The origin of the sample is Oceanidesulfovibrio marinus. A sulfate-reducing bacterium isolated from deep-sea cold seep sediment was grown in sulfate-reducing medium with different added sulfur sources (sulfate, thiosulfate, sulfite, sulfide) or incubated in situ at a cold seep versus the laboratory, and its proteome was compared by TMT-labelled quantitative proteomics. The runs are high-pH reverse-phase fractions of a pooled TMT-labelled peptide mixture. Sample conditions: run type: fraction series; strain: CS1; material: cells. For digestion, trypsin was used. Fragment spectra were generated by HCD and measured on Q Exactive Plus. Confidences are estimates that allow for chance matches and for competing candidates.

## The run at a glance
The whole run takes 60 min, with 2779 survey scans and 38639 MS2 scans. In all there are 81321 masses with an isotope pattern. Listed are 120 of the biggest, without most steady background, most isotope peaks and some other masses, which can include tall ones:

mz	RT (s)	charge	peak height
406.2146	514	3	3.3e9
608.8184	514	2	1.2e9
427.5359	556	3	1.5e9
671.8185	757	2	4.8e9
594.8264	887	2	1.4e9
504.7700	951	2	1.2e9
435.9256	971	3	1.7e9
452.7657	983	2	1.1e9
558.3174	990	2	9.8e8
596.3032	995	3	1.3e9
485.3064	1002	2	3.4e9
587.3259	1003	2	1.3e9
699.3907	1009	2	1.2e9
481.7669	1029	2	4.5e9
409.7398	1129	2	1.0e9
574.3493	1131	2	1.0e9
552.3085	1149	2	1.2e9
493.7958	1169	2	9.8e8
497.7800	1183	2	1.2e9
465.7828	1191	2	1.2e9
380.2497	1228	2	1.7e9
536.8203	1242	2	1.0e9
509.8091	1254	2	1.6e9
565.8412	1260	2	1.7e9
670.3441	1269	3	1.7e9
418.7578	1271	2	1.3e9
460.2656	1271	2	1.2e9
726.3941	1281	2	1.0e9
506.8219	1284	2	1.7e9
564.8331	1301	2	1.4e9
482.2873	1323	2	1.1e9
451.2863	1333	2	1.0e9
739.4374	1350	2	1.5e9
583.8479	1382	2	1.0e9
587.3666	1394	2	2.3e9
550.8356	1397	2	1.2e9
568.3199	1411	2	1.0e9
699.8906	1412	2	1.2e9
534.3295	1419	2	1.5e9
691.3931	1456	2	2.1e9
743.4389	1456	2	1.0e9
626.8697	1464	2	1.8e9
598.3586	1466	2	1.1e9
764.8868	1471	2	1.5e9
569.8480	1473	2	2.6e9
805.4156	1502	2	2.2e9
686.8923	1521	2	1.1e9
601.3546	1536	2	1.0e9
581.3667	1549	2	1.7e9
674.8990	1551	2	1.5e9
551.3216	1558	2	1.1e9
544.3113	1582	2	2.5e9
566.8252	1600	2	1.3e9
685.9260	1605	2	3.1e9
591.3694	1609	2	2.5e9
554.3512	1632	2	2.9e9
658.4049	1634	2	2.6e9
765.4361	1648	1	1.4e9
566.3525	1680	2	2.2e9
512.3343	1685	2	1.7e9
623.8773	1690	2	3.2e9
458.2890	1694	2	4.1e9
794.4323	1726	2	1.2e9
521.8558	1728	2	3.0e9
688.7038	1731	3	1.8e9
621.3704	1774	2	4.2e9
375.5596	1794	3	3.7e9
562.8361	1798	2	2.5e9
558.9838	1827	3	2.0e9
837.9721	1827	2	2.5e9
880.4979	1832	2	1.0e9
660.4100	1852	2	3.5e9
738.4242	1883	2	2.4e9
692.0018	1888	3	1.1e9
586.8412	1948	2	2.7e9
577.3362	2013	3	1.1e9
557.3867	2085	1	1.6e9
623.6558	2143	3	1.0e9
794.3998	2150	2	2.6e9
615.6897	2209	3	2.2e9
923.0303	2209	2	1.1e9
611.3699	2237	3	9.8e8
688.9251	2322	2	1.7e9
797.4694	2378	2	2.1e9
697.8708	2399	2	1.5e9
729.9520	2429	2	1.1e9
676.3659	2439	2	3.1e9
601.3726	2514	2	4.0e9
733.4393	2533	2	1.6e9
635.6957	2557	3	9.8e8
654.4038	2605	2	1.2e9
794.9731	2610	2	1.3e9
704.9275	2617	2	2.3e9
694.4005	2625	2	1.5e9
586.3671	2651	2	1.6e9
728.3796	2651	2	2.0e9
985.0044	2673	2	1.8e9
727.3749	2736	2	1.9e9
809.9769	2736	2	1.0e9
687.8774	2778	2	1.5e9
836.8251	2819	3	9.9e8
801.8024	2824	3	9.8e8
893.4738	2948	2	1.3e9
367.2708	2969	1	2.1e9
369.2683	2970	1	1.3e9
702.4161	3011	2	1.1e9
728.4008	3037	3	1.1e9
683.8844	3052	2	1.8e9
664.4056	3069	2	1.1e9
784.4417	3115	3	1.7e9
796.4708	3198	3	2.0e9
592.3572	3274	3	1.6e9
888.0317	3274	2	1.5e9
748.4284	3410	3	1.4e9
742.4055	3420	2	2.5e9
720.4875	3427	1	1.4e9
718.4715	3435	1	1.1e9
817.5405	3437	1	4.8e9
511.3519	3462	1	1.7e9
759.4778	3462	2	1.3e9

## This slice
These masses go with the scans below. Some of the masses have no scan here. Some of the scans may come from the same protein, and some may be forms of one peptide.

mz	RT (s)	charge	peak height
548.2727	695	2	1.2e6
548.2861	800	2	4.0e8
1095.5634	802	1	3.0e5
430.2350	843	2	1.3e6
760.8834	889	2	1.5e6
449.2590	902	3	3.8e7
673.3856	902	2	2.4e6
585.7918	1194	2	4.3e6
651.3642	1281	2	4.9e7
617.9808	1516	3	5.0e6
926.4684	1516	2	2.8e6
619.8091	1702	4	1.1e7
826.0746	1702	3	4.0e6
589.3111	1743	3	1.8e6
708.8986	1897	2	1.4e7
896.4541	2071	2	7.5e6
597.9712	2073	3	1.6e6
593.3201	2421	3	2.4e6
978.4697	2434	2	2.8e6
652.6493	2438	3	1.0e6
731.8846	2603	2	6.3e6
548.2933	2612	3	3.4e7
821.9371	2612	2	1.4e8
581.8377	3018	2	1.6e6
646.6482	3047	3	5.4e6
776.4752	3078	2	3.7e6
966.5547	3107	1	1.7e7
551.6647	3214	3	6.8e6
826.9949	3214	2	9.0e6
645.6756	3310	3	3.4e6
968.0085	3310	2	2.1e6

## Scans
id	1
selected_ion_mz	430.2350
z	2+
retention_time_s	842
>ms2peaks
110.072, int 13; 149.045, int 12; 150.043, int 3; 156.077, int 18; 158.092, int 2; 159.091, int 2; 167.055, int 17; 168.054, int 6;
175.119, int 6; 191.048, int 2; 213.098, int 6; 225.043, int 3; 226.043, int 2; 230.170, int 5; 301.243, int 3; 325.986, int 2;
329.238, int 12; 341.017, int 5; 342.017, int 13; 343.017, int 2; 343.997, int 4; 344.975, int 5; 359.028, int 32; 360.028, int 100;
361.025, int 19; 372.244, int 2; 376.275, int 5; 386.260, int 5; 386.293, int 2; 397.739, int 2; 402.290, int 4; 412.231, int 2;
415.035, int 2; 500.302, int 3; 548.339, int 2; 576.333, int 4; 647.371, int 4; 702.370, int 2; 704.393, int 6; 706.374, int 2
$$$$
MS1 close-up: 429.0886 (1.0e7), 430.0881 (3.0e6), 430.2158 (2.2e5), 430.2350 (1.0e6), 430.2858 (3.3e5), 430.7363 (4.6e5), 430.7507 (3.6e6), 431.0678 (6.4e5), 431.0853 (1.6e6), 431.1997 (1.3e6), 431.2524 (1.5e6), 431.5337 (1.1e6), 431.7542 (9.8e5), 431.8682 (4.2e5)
Putative IDs:
  [+229.1629]-AAGFAGH (confidence 60%)
Protein: Methyltransferase domain-containing protein (DQK91_18680, A0A6P1ZCB1), if the peptide is right
Peak labels:
* 110.07 = immonium H
* 156.08 = y1
* 213.10 = y2
* 230.17 = intact tag
* 372.24 = b2
* 548.34 = a4
* 576.33 = b4
* 647.37 = b5
* 704.39 = b6

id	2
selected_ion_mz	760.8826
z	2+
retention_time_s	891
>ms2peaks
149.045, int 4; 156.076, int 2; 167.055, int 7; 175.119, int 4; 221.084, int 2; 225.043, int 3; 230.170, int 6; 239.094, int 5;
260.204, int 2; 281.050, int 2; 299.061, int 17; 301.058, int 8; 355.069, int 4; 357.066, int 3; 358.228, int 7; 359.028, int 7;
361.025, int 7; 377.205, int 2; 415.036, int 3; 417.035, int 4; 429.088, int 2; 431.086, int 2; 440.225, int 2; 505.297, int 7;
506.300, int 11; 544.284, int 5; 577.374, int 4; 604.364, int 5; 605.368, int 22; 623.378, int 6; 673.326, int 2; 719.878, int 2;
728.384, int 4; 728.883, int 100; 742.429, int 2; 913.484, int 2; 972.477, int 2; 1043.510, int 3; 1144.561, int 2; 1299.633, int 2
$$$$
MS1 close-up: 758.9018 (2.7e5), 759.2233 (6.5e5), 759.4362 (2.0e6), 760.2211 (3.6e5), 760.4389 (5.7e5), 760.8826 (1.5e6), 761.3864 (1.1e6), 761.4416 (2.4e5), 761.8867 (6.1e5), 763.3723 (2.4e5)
Putative IDs:
  [+229.1629]-M[+15.9949]TAGLEESPGGAR (confidence 90%)
Protein: asparagine synthase (glutamine-hydrolyzing) (asnB, A0ABX6NIH2)
Peak labels:
* 175.12 = y1
* 230.17 = intact tag
* 377.21 = b1
* 440.23 = y5-17
* 544.28 = y6
* 673.33 = y7
* 728.88 = parent-64^2
* 913.48 = b7-64
* 972.48 = y10
* 1043.51 = y11
* 1144.56 = y12

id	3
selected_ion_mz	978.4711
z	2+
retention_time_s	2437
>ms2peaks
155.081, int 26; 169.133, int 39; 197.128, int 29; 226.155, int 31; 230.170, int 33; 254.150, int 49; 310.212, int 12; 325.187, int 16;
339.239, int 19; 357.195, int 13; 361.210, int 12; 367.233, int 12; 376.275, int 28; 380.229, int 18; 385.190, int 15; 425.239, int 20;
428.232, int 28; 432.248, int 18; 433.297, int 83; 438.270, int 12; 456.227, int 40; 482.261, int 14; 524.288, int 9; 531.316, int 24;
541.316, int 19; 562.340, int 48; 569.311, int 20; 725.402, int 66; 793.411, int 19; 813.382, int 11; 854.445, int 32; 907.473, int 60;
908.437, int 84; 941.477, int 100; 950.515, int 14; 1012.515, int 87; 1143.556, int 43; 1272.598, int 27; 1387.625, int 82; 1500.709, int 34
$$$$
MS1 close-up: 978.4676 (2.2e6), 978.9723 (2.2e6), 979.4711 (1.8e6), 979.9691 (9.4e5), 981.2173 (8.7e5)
Putative IDs:
  AMGPVIDEMASEYEGK[+229.1629] (confidence 99%)
Protein: Thioredoxin (trxA, A0A6P1ZII2)
Peak labels:
* 155.08 = int. GP
* 169.13 = int. PV-28
* 197.13 = int. PV
* 230.17 = intact tag
* 254.15 = int. GPV
* 310.21 = int. PVI
* 367.23 = int. GPVI
* 376.28 = y1
* 385.19 = int. MGPV
* 425.24 = int. PVID
* 428.23 = a5
* 433.30 = y2
* 456.23 = b5
* 541.32 = a6
* 562.34 = y3
* 569.31 = b6
* 725.40 = y4
* 813.38 = b8
* 854.45 = y5
* 941.48 = y6
* 1012.52 = y7
* 1143.56 = y8
* 1272.60 = y9
* 1387.63 = y10
* 1500.71 = y11

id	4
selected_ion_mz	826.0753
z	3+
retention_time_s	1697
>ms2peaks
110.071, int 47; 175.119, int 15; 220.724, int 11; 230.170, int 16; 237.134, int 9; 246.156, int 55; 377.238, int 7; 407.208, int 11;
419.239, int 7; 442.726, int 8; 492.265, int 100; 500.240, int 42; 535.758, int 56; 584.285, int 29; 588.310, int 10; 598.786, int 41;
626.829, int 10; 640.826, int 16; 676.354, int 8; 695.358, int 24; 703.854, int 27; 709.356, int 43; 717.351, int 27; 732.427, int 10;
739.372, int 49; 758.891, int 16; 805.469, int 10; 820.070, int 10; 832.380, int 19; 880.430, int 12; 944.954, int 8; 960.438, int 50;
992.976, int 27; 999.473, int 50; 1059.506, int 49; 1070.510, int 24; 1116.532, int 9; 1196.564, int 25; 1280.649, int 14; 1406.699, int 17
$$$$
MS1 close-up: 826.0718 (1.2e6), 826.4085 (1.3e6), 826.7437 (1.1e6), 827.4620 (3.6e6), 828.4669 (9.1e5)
Putative IDs:
  [+229.1629]-FDPSHADAPLHVQDEAAAEAR (confidence 99%)
Protein: Amino acid dehydrogenase (E8L03_17190, A0ABX6NIS7)
Peak labels:
* 110.07 = immonium H
* 175.12 = y1
* 230.17 = intact tag
* 237.13 = int. HV
* 246.16 = y2
* 377.24 = b1
* 407.21 = b5^2
* 419.24 = int. APLH
* 442.73 = b6^2
* 492.27 = b2
* 500.24 = b7^2
* 535.76 = b8^2
* 584.29 = b9^2
* 588.31 = y6
* 598.79 = y11^2
* 640.83 = b10^2
* 676.35 = b4
* 703.85 = y13^2
* 709.36 = b11^2
* 717.35 = y7
* 739.37 = y14^2
* 758.89 = b12^2
* 820.07 = parent-18^3
* 832.38 = y8
* 880.43 = b14^2
* 944.95 = b15^2
* 960.44 = y9
* 992.98 = y19^2
* 999.47 = b7
* 1059.51 = y10
* 1070.51 = b8
* 1196.56 = y11
* 1280.65 = b10
* 1406.70 = y13

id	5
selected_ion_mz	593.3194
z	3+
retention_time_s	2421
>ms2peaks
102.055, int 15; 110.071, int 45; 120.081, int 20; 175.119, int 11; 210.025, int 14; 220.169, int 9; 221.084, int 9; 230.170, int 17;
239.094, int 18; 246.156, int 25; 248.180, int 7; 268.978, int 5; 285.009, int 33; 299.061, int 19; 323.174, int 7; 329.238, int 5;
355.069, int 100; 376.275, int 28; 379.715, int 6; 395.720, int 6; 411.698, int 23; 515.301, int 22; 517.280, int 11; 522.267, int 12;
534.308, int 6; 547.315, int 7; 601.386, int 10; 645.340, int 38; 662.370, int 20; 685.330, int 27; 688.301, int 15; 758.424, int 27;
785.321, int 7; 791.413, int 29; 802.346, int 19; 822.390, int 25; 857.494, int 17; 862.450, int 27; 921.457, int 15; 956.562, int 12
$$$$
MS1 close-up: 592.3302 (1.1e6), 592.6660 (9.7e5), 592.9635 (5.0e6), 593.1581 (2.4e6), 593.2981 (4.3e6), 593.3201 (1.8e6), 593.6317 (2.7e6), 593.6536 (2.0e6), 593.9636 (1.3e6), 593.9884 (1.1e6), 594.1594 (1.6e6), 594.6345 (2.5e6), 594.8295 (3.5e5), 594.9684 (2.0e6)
Putative IDs:
  [+229.1629]-SEAQLVVHYFEAR (confidence 99%)
Protein: Amino acid dehydrogenase (E8L03_17190, A0ABX6NIS7)
Peak labels:
* 102.06 = immonium E
* 110.07 = immonium H
* 120.08 = immonium F
* 175.12 = y1
* 230.17 = intact tag
* 246.16 = y2
* 411.70 = y6^2
* 517.28 = b3
* 522.27 = y4
* 547.32 = b8^2
* 645.34 = b4
* 685.33 = y5
* 758.42 = b5
* 822.39 = y6
* 857.49 = b6
* 921.46 = y7
* 956.56 = b7

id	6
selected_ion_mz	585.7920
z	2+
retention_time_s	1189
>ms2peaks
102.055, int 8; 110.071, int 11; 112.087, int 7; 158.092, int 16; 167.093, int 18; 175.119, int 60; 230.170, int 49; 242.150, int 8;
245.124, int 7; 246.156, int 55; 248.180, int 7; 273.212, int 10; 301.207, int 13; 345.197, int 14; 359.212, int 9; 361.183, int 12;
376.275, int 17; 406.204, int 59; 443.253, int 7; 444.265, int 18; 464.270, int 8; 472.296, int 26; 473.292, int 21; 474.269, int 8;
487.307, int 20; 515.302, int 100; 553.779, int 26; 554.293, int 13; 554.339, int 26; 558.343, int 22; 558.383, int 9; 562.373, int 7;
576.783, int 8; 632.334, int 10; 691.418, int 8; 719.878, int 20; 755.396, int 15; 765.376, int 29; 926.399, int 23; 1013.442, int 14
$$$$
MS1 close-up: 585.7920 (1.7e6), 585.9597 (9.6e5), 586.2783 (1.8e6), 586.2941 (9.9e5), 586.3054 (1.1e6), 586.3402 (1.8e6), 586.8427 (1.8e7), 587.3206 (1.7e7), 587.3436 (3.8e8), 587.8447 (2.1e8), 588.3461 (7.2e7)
Putative IDs:
  [+229.1629]-AYWDGSSR (confidence 95%)
Protein: asparagine synthase (glutamine-hydrolyzing) (asnB, A0ABX6NIH2)
Peak labels:
* 112.09 = immonium R-17
* 158.09 = y1-17
* 175.12 = y1
* 230.17 = intact tag
* 245.12 = y2-17
* 273.21 = a1
* 301.21 = b1
* 406.20 = y4
* 464.27 = b2
* 576.78 = parent-18^2
* 632.33 = b3-18
* 765.38 = b4

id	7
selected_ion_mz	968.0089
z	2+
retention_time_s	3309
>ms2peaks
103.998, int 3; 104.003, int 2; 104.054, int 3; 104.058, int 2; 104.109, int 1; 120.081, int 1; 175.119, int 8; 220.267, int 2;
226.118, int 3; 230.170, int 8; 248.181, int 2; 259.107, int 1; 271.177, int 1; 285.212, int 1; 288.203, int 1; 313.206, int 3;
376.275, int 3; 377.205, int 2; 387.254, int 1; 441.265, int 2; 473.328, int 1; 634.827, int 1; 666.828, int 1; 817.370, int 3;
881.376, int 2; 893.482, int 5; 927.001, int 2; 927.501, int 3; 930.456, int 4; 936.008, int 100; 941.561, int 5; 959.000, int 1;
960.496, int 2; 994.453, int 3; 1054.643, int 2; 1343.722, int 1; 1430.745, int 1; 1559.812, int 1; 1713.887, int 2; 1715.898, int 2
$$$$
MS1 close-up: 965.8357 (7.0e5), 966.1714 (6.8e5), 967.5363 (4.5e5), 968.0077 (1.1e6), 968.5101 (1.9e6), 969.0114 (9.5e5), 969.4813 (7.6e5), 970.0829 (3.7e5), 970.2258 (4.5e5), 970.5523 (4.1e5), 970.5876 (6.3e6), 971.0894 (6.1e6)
Putative IDs:
  [+229.1629]-M[+15.9949]QSC[+57.0215]ELPQLMALLR (confidence 99%)
Protein: Methyltransferase domain-containing protein (DQK91_18680, A0A6P1ZCB1)
Peak labels:
* 104.05 = immonium M
* 175.12 = y1
* 230.17 = intact tag
* 271.18 = y2-17
* 288.20 = y2
* 377.21 = b1
* 441.27 = b2-64
* 817.37 = b5-64
* 881.38 = b5
* 930.46 = b6-64
* 936.01 = parent-64^2
* 941.56 = y8
* 959.00 = parent-18^2
* 994.45 = b6
* 1054.64 = y9
* 1343.72 = y11
* 1430.75 = y12

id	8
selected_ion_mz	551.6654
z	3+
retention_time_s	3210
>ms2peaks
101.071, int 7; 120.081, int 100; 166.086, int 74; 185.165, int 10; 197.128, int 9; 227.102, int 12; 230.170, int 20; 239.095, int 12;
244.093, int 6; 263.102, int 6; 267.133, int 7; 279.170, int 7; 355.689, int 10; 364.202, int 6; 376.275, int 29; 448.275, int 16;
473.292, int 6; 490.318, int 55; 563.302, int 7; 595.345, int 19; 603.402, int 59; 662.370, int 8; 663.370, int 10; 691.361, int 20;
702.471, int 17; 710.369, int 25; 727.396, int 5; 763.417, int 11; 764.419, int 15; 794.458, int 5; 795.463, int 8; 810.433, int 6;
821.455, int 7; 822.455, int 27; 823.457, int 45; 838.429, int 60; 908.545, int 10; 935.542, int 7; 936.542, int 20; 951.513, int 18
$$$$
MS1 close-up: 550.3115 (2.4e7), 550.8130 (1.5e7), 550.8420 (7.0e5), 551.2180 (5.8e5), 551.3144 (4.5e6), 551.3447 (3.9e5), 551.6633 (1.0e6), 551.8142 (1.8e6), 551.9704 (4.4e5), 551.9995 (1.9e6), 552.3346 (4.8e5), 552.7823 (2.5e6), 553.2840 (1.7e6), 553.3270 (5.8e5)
Putative IDs:
  [+229.1629]-FAFDQLVLNK[+229.1629] (confidence 99%)
Protein: histidine kinase (E8L03_00295, A0ABX6NA29)
Peak labels:
* 101.07 = immonium Q
* 120.08 = immonium F
* 230.17 = intact tag
* 244.09 = int. DQ
* 263.10 = int. FD
* 376.28 = y1
* 448.28 = b2
* 473.29 = y2-17
* 490.32 = y2
* 595.35 = b3
* 603.40 = y3
* 702.47 = y4
* 710.37 = b4
* 810.43 = a5
* 838.43 = b5
* 951.51 = b6

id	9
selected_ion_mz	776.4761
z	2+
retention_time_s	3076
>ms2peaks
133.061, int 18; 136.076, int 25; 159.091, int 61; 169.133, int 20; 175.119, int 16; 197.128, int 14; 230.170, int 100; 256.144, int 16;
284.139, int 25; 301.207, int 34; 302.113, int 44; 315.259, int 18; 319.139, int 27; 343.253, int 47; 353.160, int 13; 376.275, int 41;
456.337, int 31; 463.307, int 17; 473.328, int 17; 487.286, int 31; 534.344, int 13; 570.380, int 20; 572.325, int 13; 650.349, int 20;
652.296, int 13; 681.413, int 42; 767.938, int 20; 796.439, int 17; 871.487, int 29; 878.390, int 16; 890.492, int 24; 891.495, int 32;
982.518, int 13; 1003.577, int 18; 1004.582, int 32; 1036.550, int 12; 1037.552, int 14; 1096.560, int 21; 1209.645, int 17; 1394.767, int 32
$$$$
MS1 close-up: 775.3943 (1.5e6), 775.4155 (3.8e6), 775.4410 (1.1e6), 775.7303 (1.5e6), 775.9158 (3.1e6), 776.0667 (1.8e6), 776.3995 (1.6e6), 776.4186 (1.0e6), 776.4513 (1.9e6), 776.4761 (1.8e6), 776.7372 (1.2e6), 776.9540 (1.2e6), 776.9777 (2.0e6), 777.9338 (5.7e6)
Putative IDs:
  [+229.1629]-VGADAAAGLVPLLR (confidence 60%)
  [+229.1629]-IIGSFGK[+229.1629]QSR picked at isotope +1 (confidence 10%)
The evidence is split between these peptides.
Protein: DUF4445 domain-containing protein (E8L03_19025, A0ABX6NJQ4), if the peptide is right
Peak labels (best match):
* 175.12 = y1
* 230.17 = intact tag
* 572.33 = b4

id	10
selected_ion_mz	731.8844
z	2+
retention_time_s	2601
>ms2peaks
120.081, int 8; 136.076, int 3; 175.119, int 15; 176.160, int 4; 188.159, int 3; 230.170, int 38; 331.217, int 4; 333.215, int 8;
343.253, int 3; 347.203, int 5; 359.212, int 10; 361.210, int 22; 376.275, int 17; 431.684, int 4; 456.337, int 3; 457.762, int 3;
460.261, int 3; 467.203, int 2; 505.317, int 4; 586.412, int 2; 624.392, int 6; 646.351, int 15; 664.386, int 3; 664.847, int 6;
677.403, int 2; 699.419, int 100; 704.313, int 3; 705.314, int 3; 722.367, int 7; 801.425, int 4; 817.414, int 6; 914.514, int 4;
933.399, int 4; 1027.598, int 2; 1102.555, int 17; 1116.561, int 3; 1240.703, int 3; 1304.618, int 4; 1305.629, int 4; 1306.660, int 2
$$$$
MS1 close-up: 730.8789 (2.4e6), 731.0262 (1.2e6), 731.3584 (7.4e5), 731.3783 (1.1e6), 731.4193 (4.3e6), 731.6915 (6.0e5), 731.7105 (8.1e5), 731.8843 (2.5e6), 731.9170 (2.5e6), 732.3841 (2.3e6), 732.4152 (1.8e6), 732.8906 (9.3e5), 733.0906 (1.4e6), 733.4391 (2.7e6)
Putative IDs:
  [+229.1629]-MPLMDGLEATR (confidence 50%)
  [+229.1629]-MPIMDGLEATR (confidence 35%)
Leucine and isoleucine cannot be told apart here.
Protein: histidine kinase (E8L03_00295, A0ABX6NA29)
Peak labels (best match):
* 175.12 = y1
* 230.17 = intact tag
* 333.22 = a1
* 347.20 = y3
* 361.21 = b1
* 646.35 = y6
* 817.41 = b5
* 1102.56 = y10
* 1116.56 = b8

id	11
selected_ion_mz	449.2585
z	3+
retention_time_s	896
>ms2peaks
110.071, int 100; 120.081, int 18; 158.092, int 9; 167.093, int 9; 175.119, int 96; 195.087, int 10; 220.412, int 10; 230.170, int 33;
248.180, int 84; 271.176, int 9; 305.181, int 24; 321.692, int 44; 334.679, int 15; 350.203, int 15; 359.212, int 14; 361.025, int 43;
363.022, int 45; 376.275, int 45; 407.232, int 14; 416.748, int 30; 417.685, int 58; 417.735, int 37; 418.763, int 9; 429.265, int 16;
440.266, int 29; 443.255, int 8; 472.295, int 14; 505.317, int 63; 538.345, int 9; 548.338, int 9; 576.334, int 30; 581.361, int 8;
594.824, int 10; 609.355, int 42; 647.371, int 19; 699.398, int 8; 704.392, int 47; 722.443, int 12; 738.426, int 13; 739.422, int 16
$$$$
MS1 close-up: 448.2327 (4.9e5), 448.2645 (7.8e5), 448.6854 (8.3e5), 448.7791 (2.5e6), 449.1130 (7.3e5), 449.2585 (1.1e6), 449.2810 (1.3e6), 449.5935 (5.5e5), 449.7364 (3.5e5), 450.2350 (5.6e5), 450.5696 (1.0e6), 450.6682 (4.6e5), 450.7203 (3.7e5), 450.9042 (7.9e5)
Putative IDs:
  [+229.1629]-AAGFAGHEK[+229.1629] (confidence 99%)
Protein: Methyltransferase domain-containing protein (DQK91_18680, A0A6P1ZCB1)
Peak labels:
* 110.07 = immonium H
* 120.08 = immonium F
* 230.17 = intact tag
* 321.69 = y3^2
* 350.20 = y4^2
* 376.28 = y1
* 429.27 = b3
* 443.26 = parent-18^3
* 505.32 = y2
* 548.34 = a4
* 576.33 = b4
* 647.37 = b5
* 699.40 = y4
* 704.39 = b6

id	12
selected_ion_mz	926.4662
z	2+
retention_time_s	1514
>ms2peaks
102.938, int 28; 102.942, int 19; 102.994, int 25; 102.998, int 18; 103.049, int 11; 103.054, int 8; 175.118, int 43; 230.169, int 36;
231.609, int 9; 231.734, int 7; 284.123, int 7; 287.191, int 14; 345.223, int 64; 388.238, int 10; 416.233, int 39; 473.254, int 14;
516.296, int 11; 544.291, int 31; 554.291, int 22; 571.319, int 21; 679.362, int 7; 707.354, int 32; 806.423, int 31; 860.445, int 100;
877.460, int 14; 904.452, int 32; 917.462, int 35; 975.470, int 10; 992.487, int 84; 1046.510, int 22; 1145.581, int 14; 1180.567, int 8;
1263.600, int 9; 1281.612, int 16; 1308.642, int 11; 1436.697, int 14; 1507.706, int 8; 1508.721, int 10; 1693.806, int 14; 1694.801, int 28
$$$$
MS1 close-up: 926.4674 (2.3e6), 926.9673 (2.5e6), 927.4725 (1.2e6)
Putative IDs:
  [+229.1629]-GEGAYVADTSTPEGLR (confidence 99%)
Protein: Amino acid dehydrogenase (E8L03_17190, A0ABX6NIS7)
Peak labels:
* 175.12 = y1
* 230.17 = intact tag
* 284.12 = int. PEG
* 287.19 = b1
* 345.22 = y3
* 388.24 = a2
* 416.23 = b2
* 473.25 = b3
* 516.30 = a4
* 544.29 = b4
* 554.29 = y5-17
* 571.32 = y5
* 679.36 = a5
* 707.35 = b5
* 806.42 = b6
* 860.45 = y8
* 877.46 = b7
* 917.46 = parent-18^2
* 975.47 = y9
* 992.49 = b8
* 1046.51 = y10
* 1145.58 = y11
* 1180.57 = b10
* 1263.60 = b11-18
* 1281.61 = b11
* 1308.64 = y12
* 1436.70 = y14
* 1507.71 = b13
* 1508.72 = b13 13C

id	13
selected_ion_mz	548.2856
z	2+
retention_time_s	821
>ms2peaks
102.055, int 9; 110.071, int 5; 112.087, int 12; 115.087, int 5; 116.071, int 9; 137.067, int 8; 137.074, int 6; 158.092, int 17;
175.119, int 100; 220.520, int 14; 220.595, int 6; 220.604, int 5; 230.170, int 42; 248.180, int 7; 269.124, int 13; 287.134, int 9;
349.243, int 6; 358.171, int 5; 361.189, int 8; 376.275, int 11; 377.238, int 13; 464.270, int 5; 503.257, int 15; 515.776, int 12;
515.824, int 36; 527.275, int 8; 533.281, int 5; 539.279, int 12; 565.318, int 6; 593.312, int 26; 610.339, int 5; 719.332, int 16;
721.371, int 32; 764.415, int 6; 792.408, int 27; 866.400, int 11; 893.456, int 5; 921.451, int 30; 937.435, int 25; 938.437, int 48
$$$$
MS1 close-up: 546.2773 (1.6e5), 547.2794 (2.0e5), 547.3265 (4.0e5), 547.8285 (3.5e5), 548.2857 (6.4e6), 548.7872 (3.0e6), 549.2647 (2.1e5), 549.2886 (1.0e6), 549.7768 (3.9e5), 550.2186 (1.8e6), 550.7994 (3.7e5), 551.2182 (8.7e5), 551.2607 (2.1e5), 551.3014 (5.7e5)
Putative IDs:
  [+229.1629]-FSEQAER (confidence 99%)
Protein: ATP synthase subunit b (atpF, A0A6P1ZK33)
Peak labels:
* 102.06 = immonium E
* 112.09 = immonium R-17
* 158.09 = y1-17
* 175.12 = y1
* 230.17 = intact tag
* 287.13 = y2-17
* 349.24 = a1
* 358.17 = y3-17
* 377.24 = b1
* 464.27 = b2
* 503.26 = y4
* 539.28 = parent-18^2
* 565.32 = a3
* 593.31 = b3
* 719.33 = y6
* 721.37 = b4
* 764.42 = a5
* 792.41 = b5
* 893.46 = a6
* 921.45 = b6

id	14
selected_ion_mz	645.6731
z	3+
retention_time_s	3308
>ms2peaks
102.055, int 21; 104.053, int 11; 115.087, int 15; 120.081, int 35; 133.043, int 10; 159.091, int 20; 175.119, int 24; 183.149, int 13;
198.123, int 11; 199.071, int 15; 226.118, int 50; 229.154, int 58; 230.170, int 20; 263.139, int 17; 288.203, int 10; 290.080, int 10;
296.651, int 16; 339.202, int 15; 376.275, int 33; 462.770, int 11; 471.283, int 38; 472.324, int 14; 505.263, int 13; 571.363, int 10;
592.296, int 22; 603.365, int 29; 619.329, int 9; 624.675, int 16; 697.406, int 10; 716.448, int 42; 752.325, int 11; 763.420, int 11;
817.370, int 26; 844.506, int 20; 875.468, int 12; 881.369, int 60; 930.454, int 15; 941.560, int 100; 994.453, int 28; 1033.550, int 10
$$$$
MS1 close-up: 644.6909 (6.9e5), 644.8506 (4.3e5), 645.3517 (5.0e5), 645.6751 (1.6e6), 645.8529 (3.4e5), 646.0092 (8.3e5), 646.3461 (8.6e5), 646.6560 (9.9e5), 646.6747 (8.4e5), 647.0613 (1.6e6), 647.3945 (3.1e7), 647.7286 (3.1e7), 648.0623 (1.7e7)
Same neutral mass as scan 7, at another charge and at about the same time. Recurring here: that scan's b5, b6, y1, y2 and y8.
Putative IDs:
  [+229.1629]-M[+15.9949]QSC[+57.0215]ELPQLMALLR (confidence 99%)
Protein: Methyltransferase domain-containing protein (DQK91_18680, A0A6P1ZCB1)
Peak labels:
* 102.06 = immonium E
* 104.05 = immonium M
* 133.04 = immonium C(cam)
* 175.12 = y1
* 198.12 = int. PQ-28
* 226.12 = int. PQ
* 230.17 = intact tag
* 288.20 = y2
* 290.08 = int. C[+57.0215]E
* 339.20 = int. LPQ
* 462.77 = y8-17^2
* 471.28 = y8^2
* 472.32 = y4
* 505.26 = b2
* 592.30 = b3
* 603.37 = y5
* 716.45 = y6
* 752.33 = b4
* 817.37 = b5-64
* 844.51 = y7
* 881.37 = b5
* 930.45 = b6-64
* 941.56 = y8
* 994.45 = b6

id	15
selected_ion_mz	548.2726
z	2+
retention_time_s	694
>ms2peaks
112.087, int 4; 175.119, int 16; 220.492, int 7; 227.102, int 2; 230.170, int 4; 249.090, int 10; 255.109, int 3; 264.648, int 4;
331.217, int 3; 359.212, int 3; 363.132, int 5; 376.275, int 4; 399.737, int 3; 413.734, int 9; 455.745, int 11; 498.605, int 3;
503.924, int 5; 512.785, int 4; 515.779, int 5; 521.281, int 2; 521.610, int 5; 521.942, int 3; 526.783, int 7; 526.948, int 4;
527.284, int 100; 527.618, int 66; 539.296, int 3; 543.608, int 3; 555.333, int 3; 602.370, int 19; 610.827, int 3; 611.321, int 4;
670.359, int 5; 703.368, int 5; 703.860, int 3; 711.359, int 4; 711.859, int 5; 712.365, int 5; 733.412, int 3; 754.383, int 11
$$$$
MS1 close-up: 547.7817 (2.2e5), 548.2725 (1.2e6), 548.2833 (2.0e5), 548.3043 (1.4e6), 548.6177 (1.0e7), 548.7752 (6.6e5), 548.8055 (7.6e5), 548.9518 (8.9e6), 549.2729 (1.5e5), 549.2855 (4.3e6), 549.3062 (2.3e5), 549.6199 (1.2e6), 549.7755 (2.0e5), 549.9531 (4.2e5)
Putative IDs:
  M[+15.9949]TNMPEK[+229.1629] (confidence 55%)
Protein: Hydrogenase (DQK91_21740, A0A6P1ZBM7), if the peptide is right
Peak labels:
* 230.17 = intact tag
* 249.09 = b2
* 363.13 = b3
* 376.28 = y1
* 602.37 = y3
* 733.41 = y4

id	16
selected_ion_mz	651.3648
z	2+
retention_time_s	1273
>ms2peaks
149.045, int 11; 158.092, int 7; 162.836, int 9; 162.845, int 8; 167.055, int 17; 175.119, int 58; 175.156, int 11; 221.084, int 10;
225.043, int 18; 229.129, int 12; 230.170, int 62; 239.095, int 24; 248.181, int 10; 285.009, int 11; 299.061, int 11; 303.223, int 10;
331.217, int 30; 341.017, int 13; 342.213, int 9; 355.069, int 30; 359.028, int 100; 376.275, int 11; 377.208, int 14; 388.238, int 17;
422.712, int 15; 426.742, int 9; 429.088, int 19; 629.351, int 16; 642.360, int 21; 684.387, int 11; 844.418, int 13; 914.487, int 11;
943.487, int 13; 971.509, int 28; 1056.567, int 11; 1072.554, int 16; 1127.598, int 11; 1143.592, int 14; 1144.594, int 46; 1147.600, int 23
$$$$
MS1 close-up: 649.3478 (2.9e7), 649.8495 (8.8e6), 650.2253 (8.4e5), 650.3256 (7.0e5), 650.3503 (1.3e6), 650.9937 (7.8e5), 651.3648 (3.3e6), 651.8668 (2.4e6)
Putative IDs:
  [+229.1629]-TGPAQC[+57.0215]VLAR (confidence 99%)
Protein: Methyltransferase domain-containing protein (DQK91_18680, A0A6P1ZCB1)
Peak labels:
* 158.09 = y1-17
* 175.12 = y1
* 229.13 = y2-17
* 230.17 = intact tag
* 303.22 = a1
* 331.22 = b1
* 342.21 = y3-17
* 388.24 = b2
* 642.36 = parent-18^2
* 684.39 = b5
* 844.42 = b6
* 914.49 = y8
* 943.49 = b7
* 971.51 = y9
* 1056.57 = b8
* 1127.60 = b9

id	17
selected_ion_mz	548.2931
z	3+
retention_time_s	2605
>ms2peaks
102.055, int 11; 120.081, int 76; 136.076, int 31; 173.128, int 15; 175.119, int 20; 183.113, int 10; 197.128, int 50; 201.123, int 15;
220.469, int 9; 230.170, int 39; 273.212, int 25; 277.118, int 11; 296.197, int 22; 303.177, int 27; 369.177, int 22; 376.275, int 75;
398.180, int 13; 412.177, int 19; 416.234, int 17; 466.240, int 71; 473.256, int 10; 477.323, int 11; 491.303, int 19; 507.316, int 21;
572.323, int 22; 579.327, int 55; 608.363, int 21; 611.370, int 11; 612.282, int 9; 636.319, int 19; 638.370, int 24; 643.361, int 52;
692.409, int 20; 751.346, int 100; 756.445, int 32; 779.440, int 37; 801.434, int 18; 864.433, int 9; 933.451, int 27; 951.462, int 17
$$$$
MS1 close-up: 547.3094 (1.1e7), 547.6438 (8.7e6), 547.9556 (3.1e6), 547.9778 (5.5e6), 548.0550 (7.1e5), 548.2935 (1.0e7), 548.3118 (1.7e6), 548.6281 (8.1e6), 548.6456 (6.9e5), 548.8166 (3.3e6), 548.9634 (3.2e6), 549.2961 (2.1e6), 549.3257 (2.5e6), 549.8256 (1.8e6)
Putative IDs:
  [+229.1629]-ADYGDISLLYGAR (confidence 99%)
Protein: Hydrogenase (DQK91_21740, A0A6P1ZBM7)
Peak labels:
* 136.08 = immonium Y
* 173.13 = int. IS-28
* 175.12 = y1
* 183.11 = int. IS-18
* 201.12 = int. IS
* 230.17 = intact tag
* 273.21 = a1
* 303.18 = y3
* 416.23 = b2
* 466.24 = y4
* 579.33 = y5
* 636.32 = b4
* 692.41 = y6
* 751.35 = b5
* 779.44 = y7
* 864.43 = b6
* 933.45 = b7-18
* 951.46 = b7
Looks chimeric with: [+229.1629]-ENVAIFETMK[+229.1629] (3+, m/z 547.31): y1 376.28, b2 473.26, y2 507.32, b3 572.32, y3 608.36, b4 643.36, b5 756.45

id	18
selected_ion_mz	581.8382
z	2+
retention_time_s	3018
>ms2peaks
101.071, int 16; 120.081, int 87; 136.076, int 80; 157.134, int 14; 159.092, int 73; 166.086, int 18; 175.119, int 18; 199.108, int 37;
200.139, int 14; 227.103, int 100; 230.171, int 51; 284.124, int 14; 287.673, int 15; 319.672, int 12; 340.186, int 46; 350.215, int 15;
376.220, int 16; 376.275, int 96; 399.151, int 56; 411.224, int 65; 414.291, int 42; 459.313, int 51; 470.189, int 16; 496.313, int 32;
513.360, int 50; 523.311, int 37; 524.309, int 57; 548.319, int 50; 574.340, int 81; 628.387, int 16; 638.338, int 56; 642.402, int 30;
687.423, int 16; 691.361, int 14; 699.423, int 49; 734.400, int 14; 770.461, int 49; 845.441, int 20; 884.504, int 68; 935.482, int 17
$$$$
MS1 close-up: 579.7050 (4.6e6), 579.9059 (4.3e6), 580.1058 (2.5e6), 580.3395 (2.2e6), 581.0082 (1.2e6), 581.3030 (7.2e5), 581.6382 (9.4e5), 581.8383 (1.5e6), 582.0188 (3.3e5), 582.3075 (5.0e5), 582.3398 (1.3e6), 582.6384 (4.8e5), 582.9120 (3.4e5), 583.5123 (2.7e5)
Putative IDs:
  [+229.1629]-AIVEGANLF (confidence 99%)
Protein: Amino acid dehydrogenase (E8L03_17190, A0ABX6NIS7)
Peak labels:
* 120.08 = immonium F
* 166.09 = y1
* 230.17 = intact tag
* 414.29 = b2
* 513.36 = b3
* 642.40 = b4
* 699.42 = b5
* 770.46 = b6
* 845.44 = y8-17
* 884.50 = b7

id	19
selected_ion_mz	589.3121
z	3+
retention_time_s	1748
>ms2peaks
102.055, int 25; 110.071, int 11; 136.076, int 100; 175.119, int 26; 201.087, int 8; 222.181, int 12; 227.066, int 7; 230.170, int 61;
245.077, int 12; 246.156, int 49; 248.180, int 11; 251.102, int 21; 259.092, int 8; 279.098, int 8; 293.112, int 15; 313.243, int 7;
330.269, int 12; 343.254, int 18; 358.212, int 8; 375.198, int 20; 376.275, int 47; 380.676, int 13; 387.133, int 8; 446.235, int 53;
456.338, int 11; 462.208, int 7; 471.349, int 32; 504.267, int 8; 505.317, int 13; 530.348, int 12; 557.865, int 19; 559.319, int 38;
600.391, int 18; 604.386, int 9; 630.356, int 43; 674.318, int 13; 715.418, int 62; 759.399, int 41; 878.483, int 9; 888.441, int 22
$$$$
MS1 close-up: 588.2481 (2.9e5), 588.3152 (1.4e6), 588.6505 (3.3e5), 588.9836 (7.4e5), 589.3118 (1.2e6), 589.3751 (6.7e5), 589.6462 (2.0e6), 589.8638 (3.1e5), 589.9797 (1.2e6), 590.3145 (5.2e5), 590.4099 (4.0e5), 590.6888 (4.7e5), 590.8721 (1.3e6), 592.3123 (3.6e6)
Putative IDs:
  K[+229.1629]LEDYEEALAEAR (confidence 98%)
Protein: ATP synthase subunit b (atpF, A0A6P1ZK33)
Peak labels:
* 102.06 = immonium E
* 136.08 = immonium Y
* 175.12 = y1
* 201.09 = int. EA
* 227.07 = int. ED-18
* 230.17 = intact tag
* 245.08 = int. ED
* 246.16 = y2
* 251.10 = int. DY-28
* 259.09 = int. EE
* 279.10 = int. DY
* 293.11 = int. YE
* 330.27 = a1
* 358.21 = b4^2
* 375.20 = y3
* 446.24 = y4
* 471.35 = b2
* 504.27 = b6^2
* 559.32 = y5
* 600.39 = b3
* 630.36 = y6
* 715.42 = b4
* 759.40 = y7
* 878.48 = b5
* 888.44 = y8

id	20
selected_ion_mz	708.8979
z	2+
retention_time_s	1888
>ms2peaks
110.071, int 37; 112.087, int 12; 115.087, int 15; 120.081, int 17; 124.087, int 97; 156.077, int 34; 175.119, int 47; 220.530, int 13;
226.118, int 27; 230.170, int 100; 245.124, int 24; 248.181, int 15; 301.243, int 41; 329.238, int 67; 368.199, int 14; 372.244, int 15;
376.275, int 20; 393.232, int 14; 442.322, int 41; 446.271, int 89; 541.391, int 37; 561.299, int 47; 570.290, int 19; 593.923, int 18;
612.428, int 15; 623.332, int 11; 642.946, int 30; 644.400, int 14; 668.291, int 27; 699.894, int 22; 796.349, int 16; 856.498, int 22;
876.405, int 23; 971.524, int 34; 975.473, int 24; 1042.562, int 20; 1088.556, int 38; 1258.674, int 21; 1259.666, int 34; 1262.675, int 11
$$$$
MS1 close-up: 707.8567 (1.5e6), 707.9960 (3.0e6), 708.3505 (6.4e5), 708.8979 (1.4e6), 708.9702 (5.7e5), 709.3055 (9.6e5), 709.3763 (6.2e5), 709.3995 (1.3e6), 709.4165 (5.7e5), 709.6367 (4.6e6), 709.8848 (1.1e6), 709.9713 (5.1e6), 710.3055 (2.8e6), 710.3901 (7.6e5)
Putative IDs:
  [+229.1629]-VLVAEDDAISR (confidence 99%)
Protein: histidine kinase (E8L03_00295, A0ABX6NA29)
Peak labels:
* 112.09 = immonium R-17
* 175.12 = y1
* 230.17 = intact tag
* 245.12 = y2-17
* 301.24 = a1
* 329.24 = b1
* 442.32 = b2
* 446.27 = y4
* 541.39 = b3
* 561.30 = y5
* 612.43 = b4
* 699.89 = parent-18^2
* 856.50 = b6
* 876.41 = y8
* 971.52 = b7
* 975.47 = y9
* 1042.56 = b8
* 1088.56 = y10

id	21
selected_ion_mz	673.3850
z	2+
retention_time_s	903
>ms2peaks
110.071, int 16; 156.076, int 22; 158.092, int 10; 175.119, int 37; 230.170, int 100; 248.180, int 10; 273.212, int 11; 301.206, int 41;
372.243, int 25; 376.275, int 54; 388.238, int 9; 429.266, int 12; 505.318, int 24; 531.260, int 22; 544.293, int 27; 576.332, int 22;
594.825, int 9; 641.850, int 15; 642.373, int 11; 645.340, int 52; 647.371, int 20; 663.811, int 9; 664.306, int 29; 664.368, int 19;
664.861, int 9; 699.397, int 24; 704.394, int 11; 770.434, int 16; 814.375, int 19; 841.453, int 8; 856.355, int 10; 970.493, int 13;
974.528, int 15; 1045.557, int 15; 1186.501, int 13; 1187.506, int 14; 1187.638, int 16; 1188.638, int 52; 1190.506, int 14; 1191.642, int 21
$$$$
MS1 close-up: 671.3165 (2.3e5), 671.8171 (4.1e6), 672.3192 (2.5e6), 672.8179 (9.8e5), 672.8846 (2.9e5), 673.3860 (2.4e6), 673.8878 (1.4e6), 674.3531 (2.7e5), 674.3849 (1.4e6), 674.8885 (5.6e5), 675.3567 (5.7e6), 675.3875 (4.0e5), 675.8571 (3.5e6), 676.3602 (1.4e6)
Same neutral mass as scan 11, at another charge and at about the same time. Shared peaks include that scan's b3, b4, b5, b6, y1, y2 and y4.
Putative IDs:
  [+229.1629]-AAGFAGHEK[+229.1629] (confidence 99%)
Protein: Methyltransferase domain-containing protein (DQK91_18680, A0A6P1ZCB1)
Peak labels:
* 110.07 = immonium H
* 230.17 = intact tag
* 273.21 = a1
* 301.21 = b1
* 372.24 = b2
* 376.28 = y1
* 429.27 = b3
* 505.32 = y2
* 576.33 = b4
* 642.37 = y3
* 647.37 = b5
* 699.40 = y4
* 704.39 = b6
* 770.43 = y5
* 841.45 = b7
* 970.49 = b8
* 974.53 = y7
* 1045.56 = y8

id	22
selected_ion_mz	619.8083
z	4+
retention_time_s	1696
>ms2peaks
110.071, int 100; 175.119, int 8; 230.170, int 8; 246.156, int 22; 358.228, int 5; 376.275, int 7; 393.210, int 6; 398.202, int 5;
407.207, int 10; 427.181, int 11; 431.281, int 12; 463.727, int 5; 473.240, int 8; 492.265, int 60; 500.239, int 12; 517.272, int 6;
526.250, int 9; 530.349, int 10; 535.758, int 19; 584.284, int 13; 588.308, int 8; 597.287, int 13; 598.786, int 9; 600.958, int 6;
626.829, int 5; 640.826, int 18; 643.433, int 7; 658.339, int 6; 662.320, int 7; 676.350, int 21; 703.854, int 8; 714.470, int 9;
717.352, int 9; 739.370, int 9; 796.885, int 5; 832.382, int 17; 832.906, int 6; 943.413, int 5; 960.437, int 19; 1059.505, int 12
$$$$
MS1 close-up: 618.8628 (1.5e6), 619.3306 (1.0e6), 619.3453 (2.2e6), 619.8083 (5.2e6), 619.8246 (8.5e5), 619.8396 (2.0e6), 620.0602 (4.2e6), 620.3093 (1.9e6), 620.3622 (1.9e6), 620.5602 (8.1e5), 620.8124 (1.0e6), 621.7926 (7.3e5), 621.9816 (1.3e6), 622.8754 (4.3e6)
Same neutral mass as scan 4, in a different charge state and at about the same time. Shared peaks include scan 4's y6, y7, y8, y9, y10, y11^2, y13^2 and y14^2.
Putative IDs:
  [+229.1629]-FDPSHADAPLHVQDEAAAEAR (confidence 99%)
Protein: Amino acid dehydrogenase (E8L03_17190, A0ABX6NIS7)
Peak labels:
* 110.07 = immonium H
* 175.12 = y1
* 230.17 = intact tag
* 246.16 = y2
* 398.20 = b5-18^2
* 407.21 = b5^2
* 473.24 = b11^3
* 492.27 = b2
* 500.24 = b7^2
* 517.27 = y5
* 535.76 = b8^2
* 584.28 = b9^2
* 588.31 = y6
* 598.79 = y11^2
* 600.96 = y17^3
* 640.83 = b10^2
* 658.34 = b4-18
* 662.32 = y19^3
* 676.35 = b4
* 703.85 = y13^2
* 717.35 = y7
* 739.37 = y14^2
* 796.89 = y15^2
* 832.38 = y8
* 943.41 = y9-17
* 960.44 = y9
* 1059.51 = y10

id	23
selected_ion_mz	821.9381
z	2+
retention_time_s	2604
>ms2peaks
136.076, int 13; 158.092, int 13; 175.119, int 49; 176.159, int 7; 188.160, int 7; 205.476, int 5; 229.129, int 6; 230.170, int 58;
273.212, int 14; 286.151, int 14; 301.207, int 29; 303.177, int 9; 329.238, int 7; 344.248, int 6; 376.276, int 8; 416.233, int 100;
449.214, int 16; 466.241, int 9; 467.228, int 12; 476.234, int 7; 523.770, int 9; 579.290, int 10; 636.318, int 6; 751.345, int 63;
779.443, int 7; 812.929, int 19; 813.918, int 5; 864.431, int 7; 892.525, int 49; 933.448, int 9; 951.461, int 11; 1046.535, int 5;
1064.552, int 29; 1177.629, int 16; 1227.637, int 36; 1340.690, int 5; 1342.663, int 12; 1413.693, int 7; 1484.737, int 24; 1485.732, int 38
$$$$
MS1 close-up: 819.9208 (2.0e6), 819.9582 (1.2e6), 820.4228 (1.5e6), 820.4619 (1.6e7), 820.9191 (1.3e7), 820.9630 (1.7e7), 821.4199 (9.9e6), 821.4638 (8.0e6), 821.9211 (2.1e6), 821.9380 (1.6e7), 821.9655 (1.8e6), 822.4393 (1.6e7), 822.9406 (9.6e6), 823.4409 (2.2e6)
The same neutral mass as scan 17, at another charge and at about the same time. The peaks in common include scan 17's b4, b5, b6, b7, y1, y3, y4 and y7.
Putative IDs:
  [+229.1629]-ADYGDISLLYGAR (confidence 99%)
Protein: Hydrogenase (DQK91_21740, A0A6P1ZBM7)
Peak labels:
* 136.08 = immonium Y
* 158.09 = y1-17
* 175.12 = y1
* 229.13 = y2-17
* 230.17 = intact tag
* 273.21 = a1
* 286.15 = y3-17
* 301.21 = b1
* 303.18 = y3
* 416.23 = b2
* 449.21 = y4-17
* 466.24 = y4
* 636.32 = b4
* 751.35 = b5
* 779.44 = y7
* 812.93 = parent-18^2
* 864.43 = b6
* 892.53 = y8
* 933.45 = b7-18
* 951.46 = b7
* 1046.54 = b8-18
* 1064.55 = b8
* 1177.63 = b9
* 1227.64 = y11
* 1340.69 = b10
* 1342.66 = y12

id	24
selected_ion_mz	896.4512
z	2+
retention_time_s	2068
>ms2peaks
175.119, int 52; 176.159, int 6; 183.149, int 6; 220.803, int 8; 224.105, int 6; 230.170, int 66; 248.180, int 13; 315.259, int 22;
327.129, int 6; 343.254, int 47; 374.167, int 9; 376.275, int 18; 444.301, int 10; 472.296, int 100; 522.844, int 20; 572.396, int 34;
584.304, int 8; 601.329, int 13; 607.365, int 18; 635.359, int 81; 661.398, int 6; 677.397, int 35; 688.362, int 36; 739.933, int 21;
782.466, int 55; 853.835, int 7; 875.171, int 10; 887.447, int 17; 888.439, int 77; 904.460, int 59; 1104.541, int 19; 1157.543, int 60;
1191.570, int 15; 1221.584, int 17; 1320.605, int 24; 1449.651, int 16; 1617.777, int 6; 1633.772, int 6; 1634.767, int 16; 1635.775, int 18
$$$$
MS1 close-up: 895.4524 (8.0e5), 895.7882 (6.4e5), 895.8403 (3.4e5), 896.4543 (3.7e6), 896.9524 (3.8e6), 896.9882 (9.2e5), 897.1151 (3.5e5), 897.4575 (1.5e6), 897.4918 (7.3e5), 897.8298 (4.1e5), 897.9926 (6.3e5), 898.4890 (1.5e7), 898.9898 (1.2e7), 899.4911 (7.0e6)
Putative IDs:
  [+229.1629]-LEYPGDAESPLSER (confidence 99%)
Protein: DUF4445 domain-containing protein (E8L03_19025, A0ABX6NJQ4)
Peak labels:
* 175.12 = y1
* 230.17 = intact tag
* 315.26 = a1
* 343.25 = b1
* 374.17 = y3-17
* 444.30 = a2
* 472.30 = b2
* 584.30 = y5-17
* 601.33 = y5
* 607.37 = a3
* 635.36 = b3
* 688.36 = y6
* 887.45 = parent-18^2
* 888.44 = y8
* 904.46 = b6
* 1104.54 = b8
* 1157.54 = y11
* 1191.57 = b9
* 1320.61 = y12
* 1449.65 = y13
* 1617.78 = b13

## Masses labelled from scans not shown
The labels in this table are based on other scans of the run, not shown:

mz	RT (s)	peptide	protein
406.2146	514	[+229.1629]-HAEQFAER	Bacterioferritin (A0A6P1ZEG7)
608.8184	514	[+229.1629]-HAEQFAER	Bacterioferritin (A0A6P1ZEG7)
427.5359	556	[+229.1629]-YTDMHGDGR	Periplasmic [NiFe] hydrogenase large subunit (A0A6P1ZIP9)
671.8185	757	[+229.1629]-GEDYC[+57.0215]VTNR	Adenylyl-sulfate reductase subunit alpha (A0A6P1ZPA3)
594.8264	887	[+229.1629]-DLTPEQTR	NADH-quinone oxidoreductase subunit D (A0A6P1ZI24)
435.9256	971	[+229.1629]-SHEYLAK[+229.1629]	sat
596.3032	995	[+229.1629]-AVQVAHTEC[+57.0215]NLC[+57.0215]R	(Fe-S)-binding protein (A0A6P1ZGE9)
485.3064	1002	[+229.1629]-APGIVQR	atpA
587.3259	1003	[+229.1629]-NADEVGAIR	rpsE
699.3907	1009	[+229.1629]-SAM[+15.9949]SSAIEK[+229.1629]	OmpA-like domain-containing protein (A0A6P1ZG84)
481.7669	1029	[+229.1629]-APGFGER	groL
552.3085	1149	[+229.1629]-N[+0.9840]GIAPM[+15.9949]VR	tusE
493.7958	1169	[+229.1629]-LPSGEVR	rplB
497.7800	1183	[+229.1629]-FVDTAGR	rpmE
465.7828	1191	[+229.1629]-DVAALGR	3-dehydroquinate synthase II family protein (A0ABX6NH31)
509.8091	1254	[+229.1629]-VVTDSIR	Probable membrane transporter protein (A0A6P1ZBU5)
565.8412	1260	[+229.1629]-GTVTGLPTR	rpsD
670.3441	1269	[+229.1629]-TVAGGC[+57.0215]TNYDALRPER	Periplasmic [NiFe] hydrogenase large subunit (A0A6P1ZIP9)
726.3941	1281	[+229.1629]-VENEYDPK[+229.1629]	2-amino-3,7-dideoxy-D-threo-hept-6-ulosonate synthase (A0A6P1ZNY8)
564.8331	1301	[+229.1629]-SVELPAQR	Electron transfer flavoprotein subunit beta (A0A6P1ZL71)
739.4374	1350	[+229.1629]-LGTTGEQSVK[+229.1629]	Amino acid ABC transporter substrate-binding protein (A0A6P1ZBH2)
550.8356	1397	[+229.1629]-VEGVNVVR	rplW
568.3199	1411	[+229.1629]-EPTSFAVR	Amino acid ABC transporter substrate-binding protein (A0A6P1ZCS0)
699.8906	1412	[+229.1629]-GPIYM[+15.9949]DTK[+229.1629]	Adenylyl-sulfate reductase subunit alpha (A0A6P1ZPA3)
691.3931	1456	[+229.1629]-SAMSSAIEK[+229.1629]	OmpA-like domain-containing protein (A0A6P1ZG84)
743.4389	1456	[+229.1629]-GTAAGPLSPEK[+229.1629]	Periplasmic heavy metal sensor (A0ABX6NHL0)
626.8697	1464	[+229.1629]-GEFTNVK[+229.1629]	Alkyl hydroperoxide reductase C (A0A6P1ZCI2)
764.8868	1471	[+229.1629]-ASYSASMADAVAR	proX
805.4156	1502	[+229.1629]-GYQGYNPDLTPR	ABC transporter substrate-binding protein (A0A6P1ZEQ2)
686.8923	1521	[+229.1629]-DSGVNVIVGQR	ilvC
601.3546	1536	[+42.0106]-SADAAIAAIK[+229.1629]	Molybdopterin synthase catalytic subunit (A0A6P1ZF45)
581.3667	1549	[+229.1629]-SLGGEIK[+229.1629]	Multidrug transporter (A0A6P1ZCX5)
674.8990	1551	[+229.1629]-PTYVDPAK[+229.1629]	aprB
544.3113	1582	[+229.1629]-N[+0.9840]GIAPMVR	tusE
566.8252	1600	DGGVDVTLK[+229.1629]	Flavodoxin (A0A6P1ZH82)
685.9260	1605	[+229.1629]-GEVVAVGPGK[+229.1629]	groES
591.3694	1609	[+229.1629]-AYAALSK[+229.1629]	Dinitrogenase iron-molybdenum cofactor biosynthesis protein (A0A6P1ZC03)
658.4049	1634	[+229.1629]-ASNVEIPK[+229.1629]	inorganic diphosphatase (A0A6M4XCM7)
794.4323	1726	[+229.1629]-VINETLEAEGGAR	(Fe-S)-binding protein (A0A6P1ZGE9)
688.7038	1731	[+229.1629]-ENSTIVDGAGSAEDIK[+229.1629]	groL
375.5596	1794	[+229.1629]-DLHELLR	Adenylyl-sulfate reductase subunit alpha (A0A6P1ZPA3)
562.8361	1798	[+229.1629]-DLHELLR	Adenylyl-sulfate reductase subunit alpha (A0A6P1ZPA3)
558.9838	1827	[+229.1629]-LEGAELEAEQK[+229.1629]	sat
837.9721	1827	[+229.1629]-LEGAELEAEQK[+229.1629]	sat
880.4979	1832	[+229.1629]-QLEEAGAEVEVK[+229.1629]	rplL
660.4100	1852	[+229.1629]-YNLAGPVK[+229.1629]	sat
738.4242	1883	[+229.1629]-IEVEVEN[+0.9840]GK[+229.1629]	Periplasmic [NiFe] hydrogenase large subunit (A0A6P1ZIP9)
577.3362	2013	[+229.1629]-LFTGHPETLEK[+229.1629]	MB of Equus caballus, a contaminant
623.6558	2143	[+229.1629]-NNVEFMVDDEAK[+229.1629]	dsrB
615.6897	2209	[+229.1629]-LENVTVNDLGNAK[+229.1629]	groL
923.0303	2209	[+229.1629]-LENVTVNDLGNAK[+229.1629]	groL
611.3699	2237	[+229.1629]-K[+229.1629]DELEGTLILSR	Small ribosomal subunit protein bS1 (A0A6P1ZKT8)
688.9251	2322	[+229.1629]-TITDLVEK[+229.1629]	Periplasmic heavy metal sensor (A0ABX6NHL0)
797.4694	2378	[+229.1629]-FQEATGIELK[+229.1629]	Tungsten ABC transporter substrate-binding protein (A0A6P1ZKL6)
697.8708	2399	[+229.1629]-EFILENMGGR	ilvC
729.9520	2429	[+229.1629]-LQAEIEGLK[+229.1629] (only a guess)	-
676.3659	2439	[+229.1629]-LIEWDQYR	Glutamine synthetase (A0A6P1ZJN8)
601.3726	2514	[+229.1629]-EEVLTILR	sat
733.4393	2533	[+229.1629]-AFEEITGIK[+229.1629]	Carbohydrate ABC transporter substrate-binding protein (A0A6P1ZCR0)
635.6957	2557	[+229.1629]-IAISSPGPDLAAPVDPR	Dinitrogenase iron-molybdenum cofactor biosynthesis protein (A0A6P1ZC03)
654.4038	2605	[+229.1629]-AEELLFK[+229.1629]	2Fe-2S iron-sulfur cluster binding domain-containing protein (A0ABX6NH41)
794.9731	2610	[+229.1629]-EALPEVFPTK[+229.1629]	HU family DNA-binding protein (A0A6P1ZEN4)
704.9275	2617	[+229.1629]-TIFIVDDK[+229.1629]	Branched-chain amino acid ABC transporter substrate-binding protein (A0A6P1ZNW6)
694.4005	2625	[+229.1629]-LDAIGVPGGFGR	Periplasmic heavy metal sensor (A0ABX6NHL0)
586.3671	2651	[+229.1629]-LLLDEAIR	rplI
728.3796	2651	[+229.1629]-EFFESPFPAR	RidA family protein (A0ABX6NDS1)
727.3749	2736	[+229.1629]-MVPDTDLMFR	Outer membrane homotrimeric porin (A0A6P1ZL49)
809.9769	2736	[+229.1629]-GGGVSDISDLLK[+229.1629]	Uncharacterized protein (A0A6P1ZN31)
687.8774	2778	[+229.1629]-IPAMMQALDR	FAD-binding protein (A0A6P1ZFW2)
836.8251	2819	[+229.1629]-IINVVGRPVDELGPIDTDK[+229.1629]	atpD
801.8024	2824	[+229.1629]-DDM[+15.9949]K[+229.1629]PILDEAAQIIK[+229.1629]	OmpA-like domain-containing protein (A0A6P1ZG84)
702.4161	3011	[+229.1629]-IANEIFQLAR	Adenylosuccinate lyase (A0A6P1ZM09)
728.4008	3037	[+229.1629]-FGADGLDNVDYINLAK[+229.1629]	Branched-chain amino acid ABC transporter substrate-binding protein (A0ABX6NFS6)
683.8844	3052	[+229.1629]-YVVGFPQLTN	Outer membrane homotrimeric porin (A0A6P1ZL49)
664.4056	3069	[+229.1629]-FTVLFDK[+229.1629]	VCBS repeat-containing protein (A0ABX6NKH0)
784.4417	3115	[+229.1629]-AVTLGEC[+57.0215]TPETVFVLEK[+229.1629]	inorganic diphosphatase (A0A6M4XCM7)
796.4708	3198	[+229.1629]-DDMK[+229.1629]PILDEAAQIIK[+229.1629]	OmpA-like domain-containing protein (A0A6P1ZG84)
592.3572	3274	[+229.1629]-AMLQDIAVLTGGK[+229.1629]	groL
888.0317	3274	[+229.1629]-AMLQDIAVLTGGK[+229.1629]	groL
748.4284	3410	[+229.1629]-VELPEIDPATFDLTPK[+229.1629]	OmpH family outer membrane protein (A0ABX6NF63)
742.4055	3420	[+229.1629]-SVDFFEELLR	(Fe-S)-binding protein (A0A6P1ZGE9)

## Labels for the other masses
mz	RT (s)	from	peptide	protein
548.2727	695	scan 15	M[+15.9949]TNMPEK[+229.1629] (uncertain)	Hydrogenase (A0A6P1ZBM7), if the peptide is right
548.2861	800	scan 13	[+229.1629]-FSEQAER	atpF
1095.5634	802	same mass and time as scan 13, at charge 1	[+229.1629]-FSEQAER	atpF
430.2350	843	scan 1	[+229.1629]-AAGFAGH (uncertain)	Methyltransferase domain-containing protein (A0A6P1ZCB1), if the peptide is right
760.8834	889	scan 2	[+229.1629]-M[+15.9949]TAGLEESPGGAR	asnB
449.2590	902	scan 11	[+229.1629]-AAGFAGHEK[+229.1629]	Methyltransferase domain-containing protein (A0A6P1ZCB1)
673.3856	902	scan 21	[+229.1629]-AAGFAGHEK[+229.1629]	Methyltransferase domain-containing protein (A0A6P1ZCB1)
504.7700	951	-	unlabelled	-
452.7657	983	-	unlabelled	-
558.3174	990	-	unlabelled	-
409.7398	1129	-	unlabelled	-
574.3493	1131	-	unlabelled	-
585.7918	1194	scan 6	[+229.1629]-AYWDGSSR	asnB
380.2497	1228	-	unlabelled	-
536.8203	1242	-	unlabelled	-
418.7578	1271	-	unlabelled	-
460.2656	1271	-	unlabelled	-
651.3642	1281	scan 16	[+229.1629]-TGPAQC[+57.0215]VLAR	Methyltransferase domain-containing protein (A0A6P1ZCB1)
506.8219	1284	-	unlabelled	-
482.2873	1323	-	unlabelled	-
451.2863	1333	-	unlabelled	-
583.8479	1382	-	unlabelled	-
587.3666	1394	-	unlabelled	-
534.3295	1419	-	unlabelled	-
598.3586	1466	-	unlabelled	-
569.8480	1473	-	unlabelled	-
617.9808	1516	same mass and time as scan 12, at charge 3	[+229.1629]-GEGAYVADTSTPEGLR	Amino acid dehydrogenase (A0ABX6NIS7)
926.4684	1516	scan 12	[+229.1629]-GEGAYVADTSTPEGLR	Amino acid dehydrogenase (A0ABX6NIS7)
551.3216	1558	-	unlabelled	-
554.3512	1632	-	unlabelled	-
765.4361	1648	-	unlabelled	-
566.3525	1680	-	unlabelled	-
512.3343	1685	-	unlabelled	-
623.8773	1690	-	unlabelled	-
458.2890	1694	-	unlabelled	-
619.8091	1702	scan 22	[+229.1629]-FDPSHADAPLHVQDEAAAEAR	Amino acid dehydrogenase (A0ABX6NIS7)
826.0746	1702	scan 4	[+229.1629]-FDPSHADAPLHVQDEAAAEAR	Amino acid dehydrogenase (A0ABX6NIS7)
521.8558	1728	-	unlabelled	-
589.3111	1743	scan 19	K[+229.1629]LEDYEEALAEAR	atpF
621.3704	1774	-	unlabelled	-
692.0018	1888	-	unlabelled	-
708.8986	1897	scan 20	[+229.1629]-VLVAEDDAISR	histidine kinase (A0ABX6NA29)
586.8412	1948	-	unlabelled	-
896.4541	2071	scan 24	[+229.1629]-LEYPGDAESPLSER	DUF4445 domain-containing protein (A0ABX6NJQ4)
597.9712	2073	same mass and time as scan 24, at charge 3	[+229.1629]-LEYPGDAESPLSER	DUF4445 domain-containing protein (A0ABX6NJQ4)
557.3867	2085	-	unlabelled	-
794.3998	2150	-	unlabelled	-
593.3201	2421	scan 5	[+229.1629]-SEAQLVVHYFEAR	Amino acid dehydrogenase (A0ABX6NIS7)
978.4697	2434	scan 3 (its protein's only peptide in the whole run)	AMGPVIDEMASEYEGK[+229.1629]	trxA (rests on one peptide)
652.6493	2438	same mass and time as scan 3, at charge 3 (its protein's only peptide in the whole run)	AMGPVIDEMASEYEGK[+229.1629]	trxA (rests on one peptide)
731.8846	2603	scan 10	[+229.1629]-MPLMDGLEATR (I or L uncertain)	histidine kinase (A0ABX6NA29)
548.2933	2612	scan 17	[+229.1629]-ADYGDISLLYGAR	Hydrogenase (A0A6P1ZBM7)
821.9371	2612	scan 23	[+229.1629]-ADYGDISLLYGAR	Hydrogenase (A0A6P1ZBM7)
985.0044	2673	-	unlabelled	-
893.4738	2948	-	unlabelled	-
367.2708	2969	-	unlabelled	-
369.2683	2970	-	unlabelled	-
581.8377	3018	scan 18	[+229.1629]-AIVEGANLF	Amino acid dehydrogenase (A0ABX6NIS7)
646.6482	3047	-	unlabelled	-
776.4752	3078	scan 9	[+229.1629]-VGADAAAGLVPLLR (uncertain)	DUF4445 domain-containing protein (A0ABX6NJQ4), if the peptide is right
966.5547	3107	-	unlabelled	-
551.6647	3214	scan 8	[+229.1629]-FAFDQLVLNK[+229.1629]	histidine kinase (A0ABX6NA29)
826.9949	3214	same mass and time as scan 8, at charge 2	[+229.1629]-FAFDQLVLNK[+229.1629]	histidine kinase (A0ABX6NA29)
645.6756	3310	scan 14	[+229.1629]-M[+15.9949]QSC[+57.0215]ELPQLMALLR	Methyltransferase domain-containing protein (A0A6P1ZCB1)
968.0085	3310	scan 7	[+229.1629]-M[+15.9949]QSC[+57.0215]ELPQLMALLR	Methyltransferase domain-containing protein (A0A6P1ZCB1)
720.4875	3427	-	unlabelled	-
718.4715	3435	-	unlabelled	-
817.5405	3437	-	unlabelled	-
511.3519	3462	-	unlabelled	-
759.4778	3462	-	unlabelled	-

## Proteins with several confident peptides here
- Scans 2 and 6: 2 peptides of asparagine synthase (glutamine-hydrolyzing) (asnB, A0ABX6NIH2). These scans cover residues 152-159 and 521-533 of its 695 residues.
- Scans 4, 5, 12, 18 and 22: 4 peptides of Amino acid dehydrogenase (E8L03_17190, A0ABX6NIS7). These scans cover residues 431-464, 787-802 and 845-853 of its 1086 residues.
- Scans 7, 11, 14, 16 and 21: 3 peptides of Methyltransferase domain-containing protein (DQK91_18680, A0A6P1ZCB1). These scans cover residues 112-125, 286-295 and 318-326 of its 349 residues. Scan 1 may belong here too.
- Scans 8, 10 and 20: 3 peptides of histidine kinase (E8L03_00295, A0ABX6NA29). These scans cover residues 318-327, 782-792 and 833-843 of its 908 residues.
- Scans 13 and 19: 2 peptides of ATP synthase subunit b (atpF, A0A6P1ZK33). These scans cover residues 51-70 of its 138 residues.